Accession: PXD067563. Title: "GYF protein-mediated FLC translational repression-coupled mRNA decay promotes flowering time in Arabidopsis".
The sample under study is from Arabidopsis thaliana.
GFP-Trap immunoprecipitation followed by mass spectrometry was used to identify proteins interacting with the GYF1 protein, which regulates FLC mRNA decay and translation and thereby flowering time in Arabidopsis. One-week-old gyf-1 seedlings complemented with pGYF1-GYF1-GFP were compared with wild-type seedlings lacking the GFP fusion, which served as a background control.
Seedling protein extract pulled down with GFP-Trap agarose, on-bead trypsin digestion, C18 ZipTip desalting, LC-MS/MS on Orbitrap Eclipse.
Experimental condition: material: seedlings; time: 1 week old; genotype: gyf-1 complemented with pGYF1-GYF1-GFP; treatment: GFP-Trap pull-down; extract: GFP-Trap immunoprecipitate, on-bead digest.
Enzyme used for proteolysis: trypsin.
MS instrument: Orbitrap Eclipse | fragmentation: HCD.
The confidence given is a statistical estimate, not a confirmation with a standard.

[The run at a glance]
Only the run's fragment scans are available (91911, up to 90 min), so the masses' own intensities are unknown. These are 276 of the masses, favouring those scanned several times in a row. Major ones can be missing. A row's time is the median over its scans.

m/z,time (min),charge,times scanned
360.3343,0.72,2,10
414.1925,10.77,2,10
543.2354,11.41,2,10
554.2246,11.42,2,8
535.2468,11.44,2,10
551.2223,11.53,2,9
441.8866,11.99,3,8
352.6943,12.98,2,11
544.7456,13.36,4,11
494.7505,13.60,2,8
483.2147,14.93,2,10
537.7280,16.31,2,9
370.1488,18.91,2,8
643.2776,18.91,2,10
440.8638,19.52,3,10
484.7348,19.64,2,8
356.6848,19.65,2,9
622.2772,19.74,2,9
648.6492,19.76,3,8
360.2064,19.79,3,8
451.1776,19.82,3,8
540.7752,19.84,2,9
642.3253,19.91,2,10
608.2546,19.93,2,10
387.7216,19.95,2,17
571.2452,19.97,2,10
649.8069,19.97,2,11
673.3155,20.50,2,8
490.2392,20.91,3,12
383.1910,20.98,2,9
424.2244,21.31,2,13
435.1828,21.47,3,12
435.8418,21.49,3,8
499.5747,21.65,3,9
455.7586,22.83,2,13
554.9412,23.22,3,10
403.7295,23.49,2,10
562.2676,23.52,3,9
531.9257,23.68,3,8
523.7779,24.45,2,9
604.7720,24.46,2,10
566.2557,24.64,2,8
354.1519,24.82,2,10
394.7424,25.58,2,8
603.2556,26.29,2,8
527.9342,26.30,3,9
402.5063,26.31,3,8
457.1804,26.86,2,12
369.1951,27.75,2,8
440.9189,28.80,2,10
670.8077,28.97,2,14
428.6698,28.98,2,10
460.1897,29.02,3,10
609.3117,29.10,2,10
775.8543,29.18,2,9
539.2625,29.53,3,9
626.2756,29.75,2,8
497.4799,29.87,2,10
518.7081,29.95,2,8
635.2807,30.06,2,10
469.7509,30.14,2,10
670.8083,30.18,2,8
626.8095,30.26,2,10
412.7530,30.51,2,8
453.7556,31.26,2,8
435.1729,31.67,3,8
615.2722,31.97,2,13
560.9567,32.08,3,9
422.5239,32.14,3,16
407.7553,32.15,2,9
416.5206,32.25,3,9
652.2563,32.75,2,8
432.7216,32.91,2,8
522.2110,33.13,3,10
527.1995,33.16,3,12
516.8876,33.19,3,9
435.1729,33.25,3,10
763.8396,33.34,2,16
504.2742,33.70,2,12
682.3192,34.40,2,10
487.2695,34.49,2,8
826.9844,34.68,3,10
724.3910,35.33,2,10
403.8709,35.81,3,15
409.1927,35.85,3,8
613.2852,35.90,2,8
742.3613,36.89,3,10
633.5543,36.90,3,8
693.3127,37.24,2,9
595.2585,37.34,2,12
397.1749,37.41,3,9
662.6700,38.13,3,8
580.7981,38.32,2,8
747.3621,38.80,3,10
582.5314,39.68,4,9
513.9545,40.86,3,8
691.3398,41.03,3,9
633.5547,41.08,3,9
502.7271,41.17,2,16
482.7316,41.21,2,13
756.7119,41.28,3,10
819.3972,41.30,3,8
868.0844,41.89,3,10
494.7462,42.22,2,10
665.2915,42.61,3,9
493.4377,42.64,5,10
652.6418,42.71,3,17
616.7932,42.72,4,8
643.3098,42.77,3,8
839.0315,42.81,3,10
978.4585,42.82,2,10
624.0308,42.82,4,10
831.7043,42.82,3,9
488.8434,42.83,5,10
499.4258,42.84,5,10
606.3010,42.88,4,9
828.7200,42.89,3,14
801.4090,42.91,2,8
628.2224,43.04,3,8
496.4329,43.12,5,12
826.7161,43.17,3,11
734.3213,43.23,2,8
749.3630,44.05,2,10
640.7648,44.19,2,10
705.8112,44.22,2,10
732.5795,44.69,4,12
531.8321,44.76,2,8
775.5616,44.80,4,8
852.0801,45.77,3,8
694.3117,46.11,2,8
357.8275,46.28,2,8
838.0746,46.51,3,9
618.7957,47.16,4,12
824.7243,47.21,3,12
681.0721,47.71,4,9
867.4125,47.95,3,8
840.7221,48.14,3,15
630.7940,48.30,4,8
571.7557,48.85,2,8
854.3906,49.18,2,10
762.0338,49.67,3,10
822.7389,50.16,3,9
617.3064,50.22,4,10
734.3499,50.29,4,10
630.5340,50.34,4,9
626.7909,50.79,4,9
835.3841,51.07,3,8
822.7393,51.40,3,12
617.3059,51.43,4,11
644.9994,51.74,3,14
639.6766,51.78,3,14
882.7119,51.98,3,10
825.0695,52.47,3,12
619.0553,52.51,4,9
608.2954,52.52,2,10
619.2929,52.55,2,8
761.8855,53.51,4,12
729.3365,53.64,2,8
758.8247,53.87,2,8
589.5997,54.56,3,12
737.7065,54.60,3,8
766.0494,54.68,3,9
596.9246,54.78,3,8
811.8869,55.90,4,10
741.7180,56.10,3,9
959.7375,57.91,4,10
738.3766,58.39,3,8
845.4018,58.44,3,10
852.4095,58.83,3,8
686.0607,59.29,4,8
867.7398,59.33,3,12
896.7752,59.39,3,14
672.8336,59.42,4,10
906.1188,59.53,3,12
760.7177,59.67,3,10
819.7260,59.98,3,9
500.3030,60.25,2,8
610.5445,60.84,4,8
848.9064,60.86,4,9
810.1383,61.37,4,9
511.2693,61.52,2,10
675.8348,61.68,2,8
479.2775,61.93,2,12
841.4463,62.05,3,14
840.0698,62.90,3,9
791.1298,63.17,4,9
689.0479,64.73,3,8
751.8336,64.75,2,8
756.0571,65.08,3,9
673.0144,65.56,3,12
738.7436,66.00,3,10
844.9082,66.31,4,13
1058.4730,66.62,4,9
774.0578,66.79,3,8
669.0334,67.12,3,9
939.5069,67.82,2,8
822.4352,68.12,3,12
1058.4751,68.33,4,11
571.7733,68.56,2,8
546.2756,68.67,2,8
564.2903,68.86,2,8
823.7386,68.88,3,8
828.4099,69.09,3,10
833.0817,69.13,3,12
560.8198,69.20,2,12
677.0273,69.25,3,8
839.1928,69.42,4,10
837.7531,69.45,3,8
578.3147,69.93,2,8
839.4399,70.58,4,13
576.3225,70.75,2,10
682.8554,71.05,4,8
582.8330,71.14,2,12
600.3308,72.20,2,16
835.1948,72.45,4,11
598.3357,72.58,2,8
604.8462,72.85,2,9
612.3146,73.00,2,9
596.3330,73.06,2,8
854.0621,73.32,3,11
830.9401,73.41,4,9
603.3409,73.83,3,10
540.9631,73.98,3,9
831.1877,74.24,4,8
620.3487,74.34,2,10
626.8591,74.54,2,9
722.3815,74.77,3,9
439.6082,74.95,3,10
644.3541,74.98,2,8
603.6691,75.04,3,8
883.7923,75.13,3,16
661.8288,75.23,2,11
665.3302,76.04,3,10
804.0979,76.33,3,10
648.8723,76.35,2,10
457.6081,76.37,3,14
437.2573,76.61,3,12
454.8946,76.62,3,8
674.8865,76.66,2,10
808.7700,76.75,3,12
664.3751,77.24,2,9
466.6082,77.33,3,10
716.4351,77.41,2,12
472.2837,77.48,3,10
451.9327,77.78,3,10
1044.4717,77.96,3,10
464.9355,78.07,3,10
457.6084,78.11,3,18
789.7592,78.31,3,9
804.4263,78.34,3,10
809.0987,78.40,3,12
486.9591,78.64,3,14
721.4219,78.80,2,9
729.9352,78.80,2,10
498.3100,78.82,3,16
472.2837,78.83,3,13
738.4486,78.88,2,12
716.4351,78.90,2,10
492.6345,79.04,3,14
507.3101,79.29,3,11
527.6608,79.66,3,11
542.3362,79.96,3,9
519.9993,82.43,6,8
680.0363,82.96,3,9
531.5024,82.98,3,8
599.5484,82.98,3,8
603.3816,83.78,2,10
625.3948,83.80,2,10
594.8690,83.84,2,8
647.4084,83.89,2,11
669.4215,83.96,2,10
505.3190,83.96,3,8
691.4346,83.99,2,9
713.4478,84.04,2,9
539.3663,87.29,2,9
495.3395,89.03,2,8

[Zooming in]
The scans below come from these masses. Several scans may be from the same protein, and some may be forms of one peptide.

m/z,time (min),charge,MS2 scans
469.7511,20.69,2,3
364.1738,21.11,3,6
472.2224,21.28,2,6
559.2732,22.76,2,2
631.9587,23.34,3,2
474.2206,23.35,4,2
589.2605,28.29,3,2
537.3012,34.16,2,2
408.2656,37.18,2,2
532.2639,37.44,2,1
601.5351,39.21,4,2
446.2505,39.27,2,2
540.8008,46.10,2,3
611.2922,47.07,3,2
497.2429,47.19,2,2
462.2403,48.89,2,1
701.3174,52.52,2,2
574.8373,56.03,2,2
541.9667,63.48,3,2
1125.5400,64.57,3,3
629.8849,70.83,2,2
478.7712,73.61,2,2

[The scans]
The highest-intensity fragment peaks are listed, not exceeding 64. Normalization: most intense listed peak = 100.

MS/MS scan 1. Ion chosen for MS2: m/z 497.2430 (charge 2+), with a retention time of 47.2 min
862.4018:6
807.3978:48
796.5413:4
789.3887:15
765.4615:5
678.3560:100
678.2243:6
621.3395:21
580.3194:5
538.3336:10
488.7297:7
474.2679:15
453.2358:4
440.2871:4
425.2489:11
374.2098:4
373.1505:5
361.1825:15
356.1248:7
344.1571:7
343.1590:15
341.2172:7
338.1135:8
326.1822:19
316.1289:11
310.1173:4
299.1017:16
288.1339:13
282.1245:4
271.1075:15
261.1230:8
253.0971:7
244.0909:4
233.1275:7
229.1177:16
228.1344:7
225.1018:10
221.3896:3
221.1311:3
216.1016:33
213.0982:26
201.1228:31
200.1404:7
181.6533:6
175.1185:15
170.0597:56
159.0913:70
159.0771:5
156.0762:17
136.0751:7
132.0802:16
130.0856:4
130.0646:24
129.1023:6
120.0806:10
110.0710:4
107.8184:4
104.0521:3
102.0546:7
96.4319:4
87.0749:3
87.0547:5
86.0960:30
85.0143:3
Peak annotations:
175.1185  y1
361.1825  y3
474.2679  y4
621.3395  y5
678.3560  y6
807.3978  y7
316.1289  b2
373.1505  b3
344.1571  y3-NH3
789.3887  y7-H2O
288.1339  a2
488.7297  p-NH3 2+
86.0960  immonium L/I
102.0546  immonium E
120.0806  immonium F
159.0913  immonium W
Best candidate: WEGFLGER
Match confidence: 99%
Protein: Protein LURP-one-related 12 (At3g15810, Q9LVZ8)

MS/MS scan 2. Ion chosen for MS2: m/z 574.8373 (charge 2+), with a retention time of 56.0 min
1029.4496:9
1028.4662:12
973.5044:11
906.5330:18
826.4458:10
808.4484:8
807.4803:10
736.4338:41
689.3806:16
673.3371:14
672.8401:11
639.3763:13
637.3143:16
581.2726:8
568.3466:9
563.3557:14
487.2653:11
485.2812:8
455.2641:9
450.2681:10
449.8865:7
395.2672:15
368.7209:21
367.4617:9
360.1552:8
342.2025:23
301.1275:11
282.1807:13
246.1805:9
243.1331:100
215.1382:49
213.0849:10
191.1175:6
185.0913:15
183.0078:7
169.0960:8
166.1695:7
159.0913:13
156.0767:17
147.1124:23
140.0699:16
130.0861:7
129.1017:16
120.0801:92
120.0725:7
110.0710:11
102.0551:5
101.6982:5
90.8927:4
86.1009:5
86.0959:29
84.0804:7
Peak annotations:
156.0767  y1
455.2641  y4
568.3466  y5
639.3763  y6
736.4338  y7
368.7209  y7 2+
807.4803  y8
906.5330  y9
243.1331  b2
342.2025  b3
215.1382  a2
169.0960  int(AP)
282.1807  int(PAL)
395.2672  int(PALI)
86.0959  immonium L/I
102.0551  immonium E
110.0710  immonium H
Best candidate: LEVAPALISVH
Match confidence: 99%
Protein: tRNA (guanine-N(7)-)-methyltransferase non-catalytic subunit (TRM82, Q93WD7)

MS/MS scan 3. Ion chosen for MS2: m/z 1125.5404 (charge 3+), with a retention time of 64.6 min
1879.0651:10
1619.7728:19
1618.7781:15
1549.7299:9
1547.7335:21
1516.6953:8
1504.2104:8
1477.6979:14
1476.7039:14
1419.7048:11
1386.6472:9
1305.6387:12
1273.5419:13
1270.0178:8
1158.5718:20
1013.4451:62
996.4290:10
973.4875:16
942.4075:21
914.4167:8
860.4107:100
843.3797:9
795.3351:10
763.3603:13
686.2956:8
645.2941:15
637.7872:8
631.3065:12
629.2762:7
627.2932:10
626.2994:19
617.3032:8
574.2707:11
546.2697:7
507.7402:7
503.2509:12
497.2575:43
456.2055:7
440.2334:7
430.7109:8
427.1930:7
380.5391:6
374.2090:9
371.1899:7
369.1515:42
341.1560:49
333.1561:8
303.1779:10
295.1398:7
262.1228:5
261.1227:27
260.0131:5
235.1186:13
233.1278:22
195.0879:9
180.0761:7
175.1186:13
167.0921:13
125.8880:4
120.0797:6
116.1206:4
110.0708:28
Peak annotations:
175.1186  y1
303.1779  y2
440.2334  y3
497.2575  y4
626.2994  y5
763.3603  y6
860.4107  y7
430.7109  y7 2+
973.4875  y8
1158.5718  y10
1305.6387  y11
1419.7048  y12
1476.7039  y13
1547.7335  y14
1618.7781  y15
369.1515  b4
341.1560  b7 2+
795.3351  b8
942.4075  b9
1013.4451  b10
1273.5419  b12
1386.6472  b13
843.3797  y7-NH3
996.4290  b10-NH3
167.0921  int(GH-CO)
195.0879  int(GH)
233.1278  int(PY-CO)
235.1186  int(HP)
261.1227  int(PY)
333.1561  int(NFA)
371.1899  int(IEQ)
374.2090  int(PYI)
427.1930  int(PSQN)
503.2509  int(PYIE)
631.3065  int(PYIEQ)
645.2941  int(PSQNFA)
686.2956  int(PHEGHQ)
110.0708  immonium H
120.0797  immonium F
1477.6979  y13 isotope
1619.7728  y15 isotope
Best candidate: SSGHPSQNFAPYIEQLAAGNFGQLPHEGHQR
Match confidence: 99%
Protein: GYF domain-containing protein (At1g24300, F4I982)

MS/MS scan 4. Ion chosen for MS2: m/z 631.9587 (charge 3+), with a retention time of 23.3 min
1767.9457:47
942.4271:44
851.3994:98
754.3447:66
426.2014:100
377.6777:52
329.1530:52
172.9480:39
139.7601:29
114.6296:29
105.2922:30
Peak annotations:
329.1530  y5 2+
754.3447  y6
377.6777  y6 2+
851.3994  y7
426.2014  y7 2+
942.4271  b8
Best candidate: KSESEFYATPPHTEDR
Match confidence: 90%
Protein: GYF domain-containing protein (At1g24300, F4I982)

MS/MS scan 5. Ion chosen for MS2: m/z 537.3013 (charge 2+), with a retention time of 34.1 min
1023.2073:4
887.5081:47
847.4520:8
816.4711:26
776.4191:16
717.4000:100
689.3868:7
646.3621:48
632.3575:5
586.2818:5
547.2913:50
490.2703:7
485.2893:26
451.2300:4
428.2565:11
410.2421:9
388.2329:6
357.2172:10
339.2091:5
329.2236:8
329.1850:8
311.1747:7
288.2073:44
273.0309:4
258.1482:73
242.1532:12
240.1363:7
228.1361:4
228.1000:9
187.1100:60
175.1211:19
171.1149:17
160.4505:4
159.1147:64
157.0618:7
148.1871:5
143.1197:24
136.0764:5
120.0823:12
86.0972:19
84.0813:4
Peak annotations:
175.1211  y1
288.2073  y2
490.2703  y4
547.2913  y5
646.3621  y6
717.4000  y7
816.4711  y8
887.5081  y9
187.1100  b2
258.1482  b3
357.2172  b4
428.2565  b5
240.1363  b3-H2O
339.2091  b4-H2O
410.2421  b5-H2O
159.1147  a2
329.2236  a4
143.1197  int(VA-CO)
171.1149  int(VA)
228.1361  int(AVG)
242.1532  int(AVA)
86.0972  immonium L/I
Best candidate: SVAVAVGSDLR
Match confidence: 99%
Protein: tRNA (guanine-N(7)-)-methyltransferase non-catalytic subunit (TRM82, Q93WD7)

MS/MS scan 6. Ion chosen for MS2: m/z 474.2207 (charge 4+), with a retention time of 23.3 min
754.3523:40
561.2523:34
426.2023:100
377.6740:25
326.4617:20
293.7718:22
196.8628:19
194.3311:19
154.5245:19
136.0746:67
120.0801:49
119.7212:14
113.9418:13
The same neutral mass as scan 4, at another charge and at about the same time. The peaks in common include scan 4's y6, y6 2+ and y7 2+.
Peak annotations:
754.3523  y6
377.6740  y6 2+
426.2023  y7 2+
561.2523  b5
120.0801  immonium F
136.0746  immonium Y
Best candidate: KSESEFYATPPHTEDR
Match confidence: 60%
Protein: GYF domain-containing protein (At1g24300, F4I982), if the peptide is right

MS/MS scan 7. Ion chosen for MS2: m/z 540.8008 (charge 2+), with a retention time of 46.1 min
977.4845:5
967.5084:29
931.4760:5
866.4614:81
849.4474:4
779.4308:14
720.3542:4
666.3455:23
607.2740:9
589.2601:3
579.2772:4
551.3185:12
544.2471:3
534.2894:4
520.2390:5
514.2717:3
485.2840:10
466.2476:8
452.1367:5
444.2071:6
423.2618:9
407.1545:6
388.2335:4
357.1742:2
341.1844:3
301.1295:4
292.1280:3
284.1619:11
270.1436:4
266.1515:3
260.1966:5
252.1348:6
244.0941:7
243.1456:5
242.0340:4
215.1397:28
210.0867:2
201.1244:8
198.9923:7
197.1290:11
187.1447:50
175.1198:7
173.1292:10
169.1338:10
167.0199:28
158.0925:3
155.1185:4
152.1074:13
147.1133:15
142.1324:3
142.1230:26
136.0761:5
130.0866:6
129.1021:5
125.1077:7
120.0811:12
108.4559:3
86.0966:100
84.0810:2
Peak annotations:
147.1133  y1
260.1966  y2
423.2618  y3
551.3185  y4
666.3455  y5
779.4308  y6
866.4614  y7
967.5084  y8
215.1397  b2
129.1021  y1-H2O
130.0866  y1-NH3
534.2894  y4-NH3
197.1290  b2-H2O
284.1619  b3-H2O
187.1447  a2
173.1292  int(SL-CO)
201.1244  int(SL)
244.0941  int(DQ)
292.1280  int(QY)
357.1742  int(LDQ)
407.1545  int(DQY)
444.2071  int(SLDQ)
520.2390  int(LDQY)
84.0810  immonium K-NH3
86.0966  immonium L/I
136.0761  immonium Y
Best candidate: LTSLDQYIK
Match confidence: 99%
Protein: Endoplasmin homolog (HSP90-7, Q9STX5)

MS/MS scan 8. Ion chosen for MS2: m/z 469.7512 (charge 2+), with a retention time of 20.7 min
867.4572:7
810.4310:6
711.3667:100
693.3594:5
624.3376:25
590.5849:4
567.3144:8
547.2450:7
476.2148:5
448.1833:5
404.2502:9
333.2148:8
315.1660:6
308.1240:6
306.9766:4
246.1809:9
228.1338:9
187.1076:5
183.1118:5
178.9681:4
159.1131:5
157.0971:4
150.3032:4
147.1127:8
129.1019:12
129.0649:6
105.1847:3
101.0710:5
Peak annotations:
147.1127  y1
246.1809  y2
333.2148  y3
404.2502  y4
567.3144  y5
624.3376  y6
711.3667  y7
810.4310  y8
867.4572  y9
129.0649  b2
228.1338  b3
315.1660  b4
129.1019  y1-H2O
693.3594  y7-H2O
101.0710  a2
157.0971  int(GV)
159.1131  int(VS-CO)
187.1076  int(VS)
308.1240  int(SGY)
Best candidate: AGVSGYASVK
Match confidence: 99%
Protein: GYF domain-containing protein (At1g24300, F4I982)

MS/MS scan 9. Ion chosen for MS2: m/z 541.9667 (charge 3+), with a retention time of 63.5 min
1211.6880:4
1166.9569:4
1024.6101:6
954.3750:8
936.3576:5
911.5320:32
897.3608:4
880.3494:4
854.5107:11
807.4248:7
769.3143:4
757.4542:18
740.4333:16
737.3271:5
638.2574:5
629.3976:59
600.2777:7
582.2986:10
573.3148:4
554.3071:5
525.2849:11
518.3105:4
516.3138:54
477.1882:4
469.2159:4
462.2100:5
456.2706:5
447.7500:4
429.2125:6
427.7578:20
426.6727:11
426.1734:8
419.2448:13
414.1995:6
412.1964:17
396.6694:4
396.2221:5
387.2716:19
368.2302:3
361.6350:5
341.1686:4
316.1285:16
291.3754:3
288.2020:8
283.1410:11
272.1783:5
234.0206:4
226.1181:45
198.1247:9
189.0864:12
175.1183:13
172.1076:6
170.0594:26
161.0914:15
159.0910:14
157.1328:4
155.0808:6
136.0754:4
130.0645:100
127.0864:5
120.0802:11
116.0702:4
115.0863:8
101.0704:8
Peak annotations:
175.1183  y1
288.2020  y2
387.2716  y3
516.3138  y4
629.3976  y5
757.4542  y6
854.5107  y7
427.7578  y7 2+
911.5320  y8
456.2706  y8 2+
1024.6101  y9
189.0864  b2
414.1995  b4
600.2777  b5
740.4333  y6-NH3
419.2448  y7-NH3 2+
447.7500  y8-NH3 2+
161.0914  a2
127.0864  int(GP-CO)
155.0808  int(GP)
198.1247  int(PQ-CO)
226.1181  int(PQ)
283.1410  int(GPQ)
396.2221  int(LGPQ)
412.1964  int(PQW)
525.2849  int(PQWL)
101.0704  immonium Q
159.0910  immonium W
Best candidate: TSPQWLGPQIEVIR
Match confidence: 99%
Protein: Phenylalanine ammonia-lyase 1 (PAL1, P35510) (or a close relative)

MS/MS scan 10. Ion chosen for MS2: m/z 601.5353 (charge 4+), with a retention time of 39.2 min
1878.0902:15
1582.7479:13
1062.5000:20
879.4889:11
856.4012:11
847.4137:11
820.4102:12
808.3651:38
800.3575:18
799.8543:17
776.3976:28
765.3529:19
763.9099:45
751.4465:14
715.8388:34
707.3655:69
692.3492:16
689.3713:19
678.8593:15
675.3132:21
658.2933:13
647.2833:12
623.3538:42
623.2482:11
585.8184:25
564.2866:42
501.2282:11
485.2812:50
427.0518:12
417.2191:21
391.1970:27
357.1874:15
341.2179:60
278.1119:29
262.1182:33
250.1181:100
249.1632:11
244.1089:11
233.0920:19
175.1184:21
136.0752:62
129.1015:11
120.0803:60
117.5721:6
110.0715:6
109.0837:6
Peak annotations:
175.1184  y1
417.2191  y3
564.2866  y4
692.3492  y5
820.4102  y6
1062.5000  y8
808.3651  y13 2+
262.1182  b2
675.3132  b6
856.4012  b15 2+
799.8543  y13-NH3 2+
244.1089  b2-H2O
357.1874  b3-H2O
658.2933  b6-NH3
110.0715  immonium H
120.0803  immonium F
800.3575  y13-NH3 2+ isotope
Best candidate: FNLGDQLSSNQHNQQQFQNR
Match confidence: 90%
Protein: GYF domain-containing protein (At1g24300, F4I982)

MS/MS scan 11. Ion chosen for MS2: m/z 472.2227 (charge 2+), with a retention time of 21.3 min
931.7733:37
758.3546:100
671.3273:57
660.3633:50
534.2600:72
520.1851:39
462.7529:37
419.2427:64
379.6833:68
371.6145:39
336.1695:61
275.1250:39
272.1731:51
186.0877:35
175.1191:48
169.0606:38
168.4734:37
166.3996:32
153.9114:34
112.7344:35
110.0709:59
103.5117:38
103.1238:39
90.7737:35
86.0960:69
Peak annotations:
175.1191  y1
272.1731  y2
419.2427  y3
534.2600  y4
671.3273  y5
336.1695  y5 2+
758.3546  y6
379.6833  y6 2+
186.0877  b2
169.0606  b2-NH3
110.0709  immonium H
Best candidate: GQSHDFPR
Match confidence: 99%
Protein: GYF domain-containing protein (At1g24300, F4I982)

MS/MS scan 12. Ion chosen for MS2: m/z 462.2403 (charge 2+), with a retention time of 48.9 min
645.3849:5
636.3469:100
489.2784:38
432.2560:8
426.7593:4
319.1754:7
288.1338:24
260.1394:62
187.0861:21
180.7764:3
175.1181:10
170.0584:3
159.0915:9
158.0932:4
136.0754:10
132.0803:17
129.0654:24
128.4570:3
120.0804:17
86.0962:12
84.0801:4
Peak annotations:
175.1181  y1
319.1754  y3
432.2560  y4
489.2784  y5
636.3469  y6
288.1338  b2
158.0932  y1-NH3
260.1394  a2
86.0962  immonium L/I
120.0804  immonium F
159.0915  immonium W
Best candidate: TWFGLSGR
Match confidence: 99%
Protein: hypothetical protein (AT9943_LOCUS12928, A0A7G2EV96)

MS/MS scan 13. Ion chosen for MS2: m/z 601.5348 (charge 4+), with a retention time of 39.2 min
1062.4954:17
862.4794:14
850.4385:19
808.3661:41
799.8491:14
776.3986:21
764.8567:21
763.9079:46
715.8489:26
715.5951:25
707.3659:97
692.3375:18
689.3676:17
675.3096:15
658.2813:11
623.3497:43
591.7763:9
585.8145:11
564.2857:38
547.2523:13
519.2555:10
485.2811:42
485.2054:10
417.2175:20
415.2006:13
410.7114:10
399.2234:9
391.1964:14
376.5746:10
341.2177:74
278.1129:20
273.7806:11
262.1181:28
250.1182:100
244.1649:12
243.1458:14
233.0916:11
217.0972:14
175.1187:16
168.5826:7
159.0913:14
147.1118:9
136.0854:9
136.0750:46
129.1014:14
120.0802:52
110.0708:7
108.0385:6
The same precursor as scan 10 and at about the same time. Shared peaks include scan 10's b2, b6, y1, y3, y4, y5, y8 and y13 2+.
Peak annotations:
175.1187  y1
417.2175  y3
564.2857  y4
692.3375  y5
410.7114  y6 2+
1062.4954  y8
764.8567  y12 2+
808.3661  y13 2+
262.1181  b2
547.2523  b5
675.3096  b6
591.7763  y9-NH3 2+
799.8491  y13-NH3 2+
415.2006  b4-NH3
658.2813  b6-NH3
519.2555  a5
110.0708  immonium H
120.0802  immonium F
Best candidate: FNLGDQLSSNQHNQQQFQNR
Match confidence: 99%
Protein: GYF domain-containing protein (At1g24300, F4I982)

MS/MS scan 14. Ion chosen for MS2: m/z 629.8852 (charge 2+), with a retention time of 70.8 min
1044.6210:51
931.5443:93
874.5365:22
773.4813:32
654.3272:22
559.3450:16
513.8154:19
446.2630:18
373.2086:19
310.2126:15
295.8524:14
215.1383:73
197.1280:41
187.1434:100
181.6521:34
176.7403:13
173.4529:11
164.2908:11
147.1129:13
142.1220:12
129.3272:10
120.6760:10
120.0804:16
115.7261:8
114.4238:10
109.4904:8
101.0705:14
Peak annotations:
147.1129  y1
446.2630  y4
559.3450  y5
773.4813  y7
874.5365  y8
931.5443  y9
1044.6210  y10
215.1383  b2
513.8154  y10-H2O 2+
197.1280  b2-H2O
310.2126  b3-H2O
187.1434  a2
373.2086  int(TIGT)
Best candidate: ITIGTTLLDAIK
Match confidence: 99%
Protein: hypothetical protein (AT9943_LOCUS12928, A0A7G2EV96)

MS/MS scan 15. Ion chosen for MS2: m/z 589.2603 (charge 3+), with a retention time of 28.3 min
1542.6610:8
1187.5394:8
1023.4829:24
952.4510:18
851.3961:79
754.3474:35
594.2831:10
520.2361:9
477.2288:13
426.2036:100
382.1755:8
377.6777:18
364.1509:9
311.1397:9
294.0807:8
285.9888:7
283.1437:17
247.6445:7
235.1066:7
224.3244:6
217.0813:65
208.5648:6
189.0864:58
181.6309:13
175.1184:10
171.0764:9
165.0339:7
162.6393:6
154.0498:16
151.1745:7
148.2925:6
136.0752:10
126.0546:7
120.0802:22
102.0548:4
Relative to scan 4, this peptide measures about 128.10 Da lighter. Shared peaks include scan 4's y6, y6 2+, y7 and y7 2+.
Peak annotations:
175.1184  y1
520.2361  y4
754.3474  y6
377.6777  y6 2+
851.3961  y7
426.2036  y7 2+
952.4510  y8
1023.4829  y9
217.0813  b2
189.0864  a2
235.1066  int(YA)
283.1437  int(FY-CO)
311.1397  int(FY)
364.1509  int(SEF)
382.1755  int(FYA)
102.0548  immonium E
120.0802  immonium F
136.0752  immonium Y
Best candidate: SESEFYATPPHTEDR
Match confidence: 99%
Protein: GYF domain-containing protein (At1g24300, F4I982)

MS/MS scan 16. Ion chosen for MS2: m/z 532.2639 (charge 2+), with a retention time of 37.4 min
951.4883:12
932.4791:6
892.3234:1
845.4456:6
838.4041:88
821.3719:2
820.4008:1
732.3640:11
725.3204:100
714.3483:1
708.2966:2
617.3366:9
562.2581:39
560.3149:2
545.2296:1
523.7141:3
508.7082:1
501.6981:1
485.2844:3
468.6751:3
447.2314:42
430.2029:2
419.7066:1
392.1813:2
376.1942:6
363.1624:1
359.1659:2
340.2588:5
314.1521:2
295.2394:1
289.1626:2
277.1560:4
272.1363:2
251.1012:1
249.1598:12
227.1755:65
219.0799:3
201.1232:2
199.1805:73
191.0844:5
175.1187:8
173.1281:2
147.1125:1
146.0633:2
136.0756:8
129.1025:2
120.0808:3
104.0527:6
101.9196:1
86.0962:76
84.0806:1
Peak annotations:
175.1187  y1
289.1626  y2
376.1942  y3
447.2314  y4
560.3149  y5
617.3366  y6
732.3640  y7
845.4456  y8
932.4791  y9
219.0799  b2
272.1363  y2-NH3
359.1659  y3-NH3
430.2029  y4-NH3
714.3483  y7-H2O
314.1521  b3-H2O
191.0844  a2
86.0962  immonium L/I
104.0527  immonium M
Best candidate: MSLDGLASNR
Match confidence: 99%
Protein: GYF domain-containing protein (At1g24300, F4I982)

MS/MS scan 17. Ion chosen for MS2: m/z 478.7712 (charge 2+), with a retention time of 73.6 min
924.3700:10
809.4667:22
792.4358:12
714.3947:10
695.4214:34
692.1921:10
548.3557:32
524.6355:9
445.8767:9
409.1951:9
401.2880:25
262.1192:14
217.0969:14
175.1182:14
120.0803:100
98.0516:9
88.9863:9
Peak annotations:
175.1182  y1
401.2880  y3
548.3557  y4
695.4214  y5
809.4667  y6
262.1192  b2
792.4358  y6-NH3
120.0803  immonium F
Best candidate: FNFFLLR
Match confidence: 99%
Protein: Serine/threonine-protein phosphatase PP1 isozyme 6 (TOPP6, P48486)

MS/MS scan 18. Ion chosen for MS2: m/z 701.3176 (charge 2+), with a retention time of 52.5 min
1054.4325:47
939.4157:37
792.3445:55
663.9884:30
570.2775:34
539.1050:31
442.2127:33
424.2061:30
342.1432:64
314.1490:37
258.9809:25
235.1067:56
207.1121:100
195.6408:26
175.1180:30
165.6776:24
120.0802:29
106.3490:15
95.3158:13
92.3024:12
Peak annotations:
175.1180  y1
792.3445  y7
939.4157  y8
1054.4325  y9
235.1067  b2
207.1121  a2
120.0802  immonium F
Best candidate: SFLDFSTQDEGR
Match confidence: 90%
Protein: GYF domain-containing protein (At1g24300, F4I982)

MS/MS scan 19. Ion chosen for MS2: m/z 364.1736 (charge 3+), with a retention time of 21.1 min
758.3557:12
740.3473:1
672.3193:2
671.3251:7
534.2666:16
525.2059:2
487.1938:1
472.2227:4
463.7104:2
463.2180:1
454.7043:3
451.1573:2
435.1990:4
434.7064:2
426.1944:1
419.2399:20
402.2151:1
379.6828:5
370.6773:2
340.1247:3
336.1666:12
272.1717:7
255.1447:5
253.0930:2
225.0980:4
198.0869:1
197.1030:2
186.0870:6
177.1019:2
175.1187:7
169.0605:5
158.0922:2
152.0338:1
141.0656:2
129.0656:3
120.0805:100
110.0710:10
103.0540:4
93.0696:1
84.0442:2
Against scan 11, this peptide measures about 147.07 Da heavier. The peaks in common include that scan's y1, y2, y3, y4, y5, y5 2+, y6 and y6 2+.
Peak annotations:
175.1187  y1
272.1717  y2
419.2399  y3
534.2666  y4
671.3251  y5
336.1666  y5 2+
758.3557  y6
379.6828  y6 2+
472.2227  y8 2+
158.0922  y1-NH3
255.1447  y2-NH3
402.2151  y3-NH3
740.3473  y6-H2O
370.6773  y6-H2O 2+
434.7064  y7-H2O 2+
435.1990  y7-NH3 2+
463.2180  y8-H2O 2+
463.7104  y8-NH3 2+
177.1019  a2
186.0870  int(GQ)
197.1030  int(SH-CO)
225.0980  int(SH)
253.0930  int(HD)
340.1247  int(SHD)
487.1938  int(SHDF)
84.0442  immonium Q-NH3
110.0710  immonium H
120.0805  immonium F
Best candidate: FGQSHDFPR
Match confidence: 99%
Protein: GYF domain-containing protein (At1g24300, F4I982)

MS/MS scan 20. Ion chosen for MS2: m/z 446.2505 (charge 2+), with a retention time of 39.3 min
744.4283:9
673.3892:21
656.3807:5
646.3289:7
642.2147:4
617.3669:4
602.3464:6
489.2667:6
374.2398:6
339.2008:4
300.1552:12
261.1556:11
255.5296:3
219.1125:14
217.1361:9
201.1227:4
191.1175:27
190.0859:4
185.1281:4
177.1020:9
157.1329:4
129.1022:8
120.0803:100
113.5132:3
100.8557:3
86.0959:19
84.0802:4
Peak annotations:
261.1556  y2
374.2398  y3
489.2667  y4
602.3464  y5
673.3892  y6
744.4283  y7
219.1125  b2
129.1022  y1-H2O
191.1175  a2
157.1329  int(AL-CO)
185.1281  int(AL)
300.1552  int(ALD)
84.0802  immonium K-NH3
86.0959  immonium L/I
120.0803  immonium F
Best candidate: FAALDLNK
Match confidence: 99%
Protein: hypothetical protein (At2g44310, A0A178VQV6)

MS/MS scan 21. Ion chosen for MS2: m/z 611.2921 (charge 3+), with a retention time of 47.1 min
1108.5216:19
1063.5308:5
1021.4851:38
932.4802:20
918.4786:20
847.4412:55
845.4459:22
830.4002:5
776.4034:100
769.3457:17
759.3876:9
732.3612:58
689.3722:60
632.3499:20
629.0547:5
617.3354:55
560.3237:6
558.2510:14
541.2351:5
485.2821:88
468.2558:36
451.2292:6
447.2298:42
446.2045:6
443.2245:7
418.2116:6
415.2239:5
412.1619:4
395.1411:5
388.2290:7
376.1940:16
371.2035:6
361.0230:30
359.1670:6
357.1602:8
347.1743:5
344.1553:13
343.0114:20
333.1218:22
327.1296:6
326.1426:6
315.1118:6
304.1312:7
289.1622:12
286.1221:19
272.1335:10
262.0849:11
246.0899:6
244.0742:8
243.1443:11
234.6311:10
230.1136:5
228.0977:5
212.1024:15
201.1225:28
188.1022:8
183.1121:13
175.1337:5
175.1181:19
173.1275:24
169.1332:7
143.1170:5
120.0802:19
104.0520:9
Compared with scan 16, the neutral mass is about 768.34 Da heavier. Shared peaks include scan 16's y1, y2, y3, y4, y6, y7, y8 and y9.
Peak annotations:
175.1181  y1
289.1622  y2
376.1940  y3
447.2298  y4
617.3354  y6
732.3612  y7
845.4459  y8
932.4802  y9
344.1553  b3
443.2245  b4
558.2510  b5
769.3457  b7
272.1335  y2-NH3
359.1670  y3-NH3
326.1426  b3-H2O
327.1296  b3-NH3
188.1022  a2
315.1118  int(NMS-H2O)
333.1218  int(NMS)
446.2045  int(NMSL)
104.0520  immonium M
Best candidate: NTQVDPNMSLDGLASNR
Match confidence: 99%
Protein: GYF domain-containing protein (At1g24300, F4I982)

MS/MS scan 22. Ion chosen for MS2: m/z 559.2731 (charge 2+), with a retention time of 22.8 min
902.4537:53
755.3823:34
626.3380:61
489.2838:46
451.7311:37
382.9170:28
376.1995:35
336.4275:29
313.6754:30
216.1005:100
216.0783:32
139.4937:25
Peak annotations:
376.1995  y3
489.2838  y4
626.3380  y5
313.6754  y5 2+
755.3823  y6
902.4537  y7
451.7311  y7 2+
216.1005  b2
Best candidate: SQFEHLSNR
Match confidence: 99%
Protein: GYF domain-containing protein (At1g24300, F4I982)

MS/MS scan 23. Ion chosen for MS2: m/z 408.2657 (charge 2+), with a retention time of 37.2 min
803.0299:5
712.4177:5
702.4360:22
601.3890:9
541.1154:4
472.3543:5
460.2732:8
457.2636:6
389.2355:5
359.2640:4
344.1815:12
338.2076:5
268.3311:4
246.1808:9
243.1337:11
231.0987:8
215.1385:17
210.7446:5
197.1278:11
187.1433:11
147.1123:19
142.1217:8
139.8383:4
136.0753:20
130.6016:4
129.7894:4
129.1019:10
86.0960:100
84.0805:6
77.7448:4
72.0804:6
Peak annotations:
147.1123  y1
246.1808  y2
359.2640  y3
702.4360  y6
243.1337  b2
344.1815  b3
457.2636  b4
129.1019  y1-H2O
215.1385  a2
231.0987  int(ET)
72.0804  immonium V
84.0805  immonium K-NH3
86.0960  immonium L/I
Best candidate: LETLIVK
Match confidence: 50%
Alternative assignments: IEITLVK (35%)
Protein: F-box/LRR-repeat protein At3g60040 (At3g60040, Q8GWI2), if the peptide is right

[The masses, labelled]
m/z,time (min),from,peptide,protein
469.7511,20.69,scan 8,AGVSGYASVK,GYF domain-containing protein (F4I982)
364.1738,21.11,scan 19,FGQSHDFPR,GYF domain-containing protein (F4I982)
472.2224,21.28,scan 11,GQSHDFPR,GYF domain-containing protein (F4I982)
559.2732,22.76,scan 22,SQFEHLSNR,GYF domain-containing protein (F4I982)
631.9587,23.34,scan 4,KSESEFYATPPHTEDR,GYF domain-containing protein (F4I982)
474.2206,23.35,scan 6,KSESEFYATPPHTEDR (uncertain),"GYF domain-containing protein (F4I982), if the peptide is right"
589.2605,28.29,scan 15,SESEFYATPPHTEDR,GYF domain-containing protein (F4I982)
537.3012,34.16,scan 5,SVAVAVGSDLR,TRM82
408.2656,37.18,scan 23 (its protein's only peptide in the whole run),LETLIVK (uncertain),"At3g60040, if the peptide is right (rests on one peptide)"
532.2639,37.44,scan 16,MSLDGLASNR,GYF domain-containing protein (F4I982)
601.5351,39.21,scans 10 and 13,FNLGDQLSSNQHNQQQFQNR,GYF domain-containing protein (F4I982)
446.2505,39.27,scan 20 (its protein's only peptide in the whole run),FAALDLNK,hypothetical protein (A0A178VQV6) (rests on one peptide)
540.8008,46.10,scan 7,LTSLDQYIK,HSP90-7
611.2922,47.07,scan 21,NTQVDPNMSLDGLASNR,GYF domain-containing protein (F4I982)
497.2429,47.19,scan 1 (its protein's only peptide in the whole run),WEGFLGER,At3g15810 (rests on one peptide)
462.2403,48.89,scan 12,TWFGLSGR,hypothetical protein (A0A7G2EV96)
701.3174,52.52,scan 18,SFLDFSTQDEGR,GYF domain-containing protein (F4I982)
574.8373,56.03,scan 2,LEVAPALISVH,TRM82
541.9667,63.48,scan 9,TSPQWLGPQIEVIR,PAL1 (or a close relative)
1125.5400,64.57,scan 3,SSGHPSQNFAPYIEQLAAGNFGQLPHEGHQR,GYF domain-containing protein (F4I982)
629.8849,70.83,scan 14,ITIGTTLLDAIK,hypothetical protein (A0A7G2EV96)
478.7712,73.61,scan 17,FNFFLLR,TOPP6

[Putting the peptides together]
- Scans 2 and 5: 2 peptides of tRNA (guanine-N(7)-)-methyltransferase non-catalytic subunit (TRM82, Q93WD7). These scans cover residues 16-26 and 31-41 of its 427 residues.
- Scans 3, 4, 8, 10, 11, 13, 15, 16, 18, 19, 21 and 22: 11 peptides of GYF domain-containing protein (At1g24300, F4I982). These scans cover residues 598-635, 715-731, 733-761, 858-866 and 886-916 of its 1490 residues. Scan 6 may belong here too.
- Scans 12 and 14: 2 peptides of hypothetical protein (AT9943_LOCUS12928, A0A7G2EV96). These scans cover residues 1023-1042 of its 1194 residues.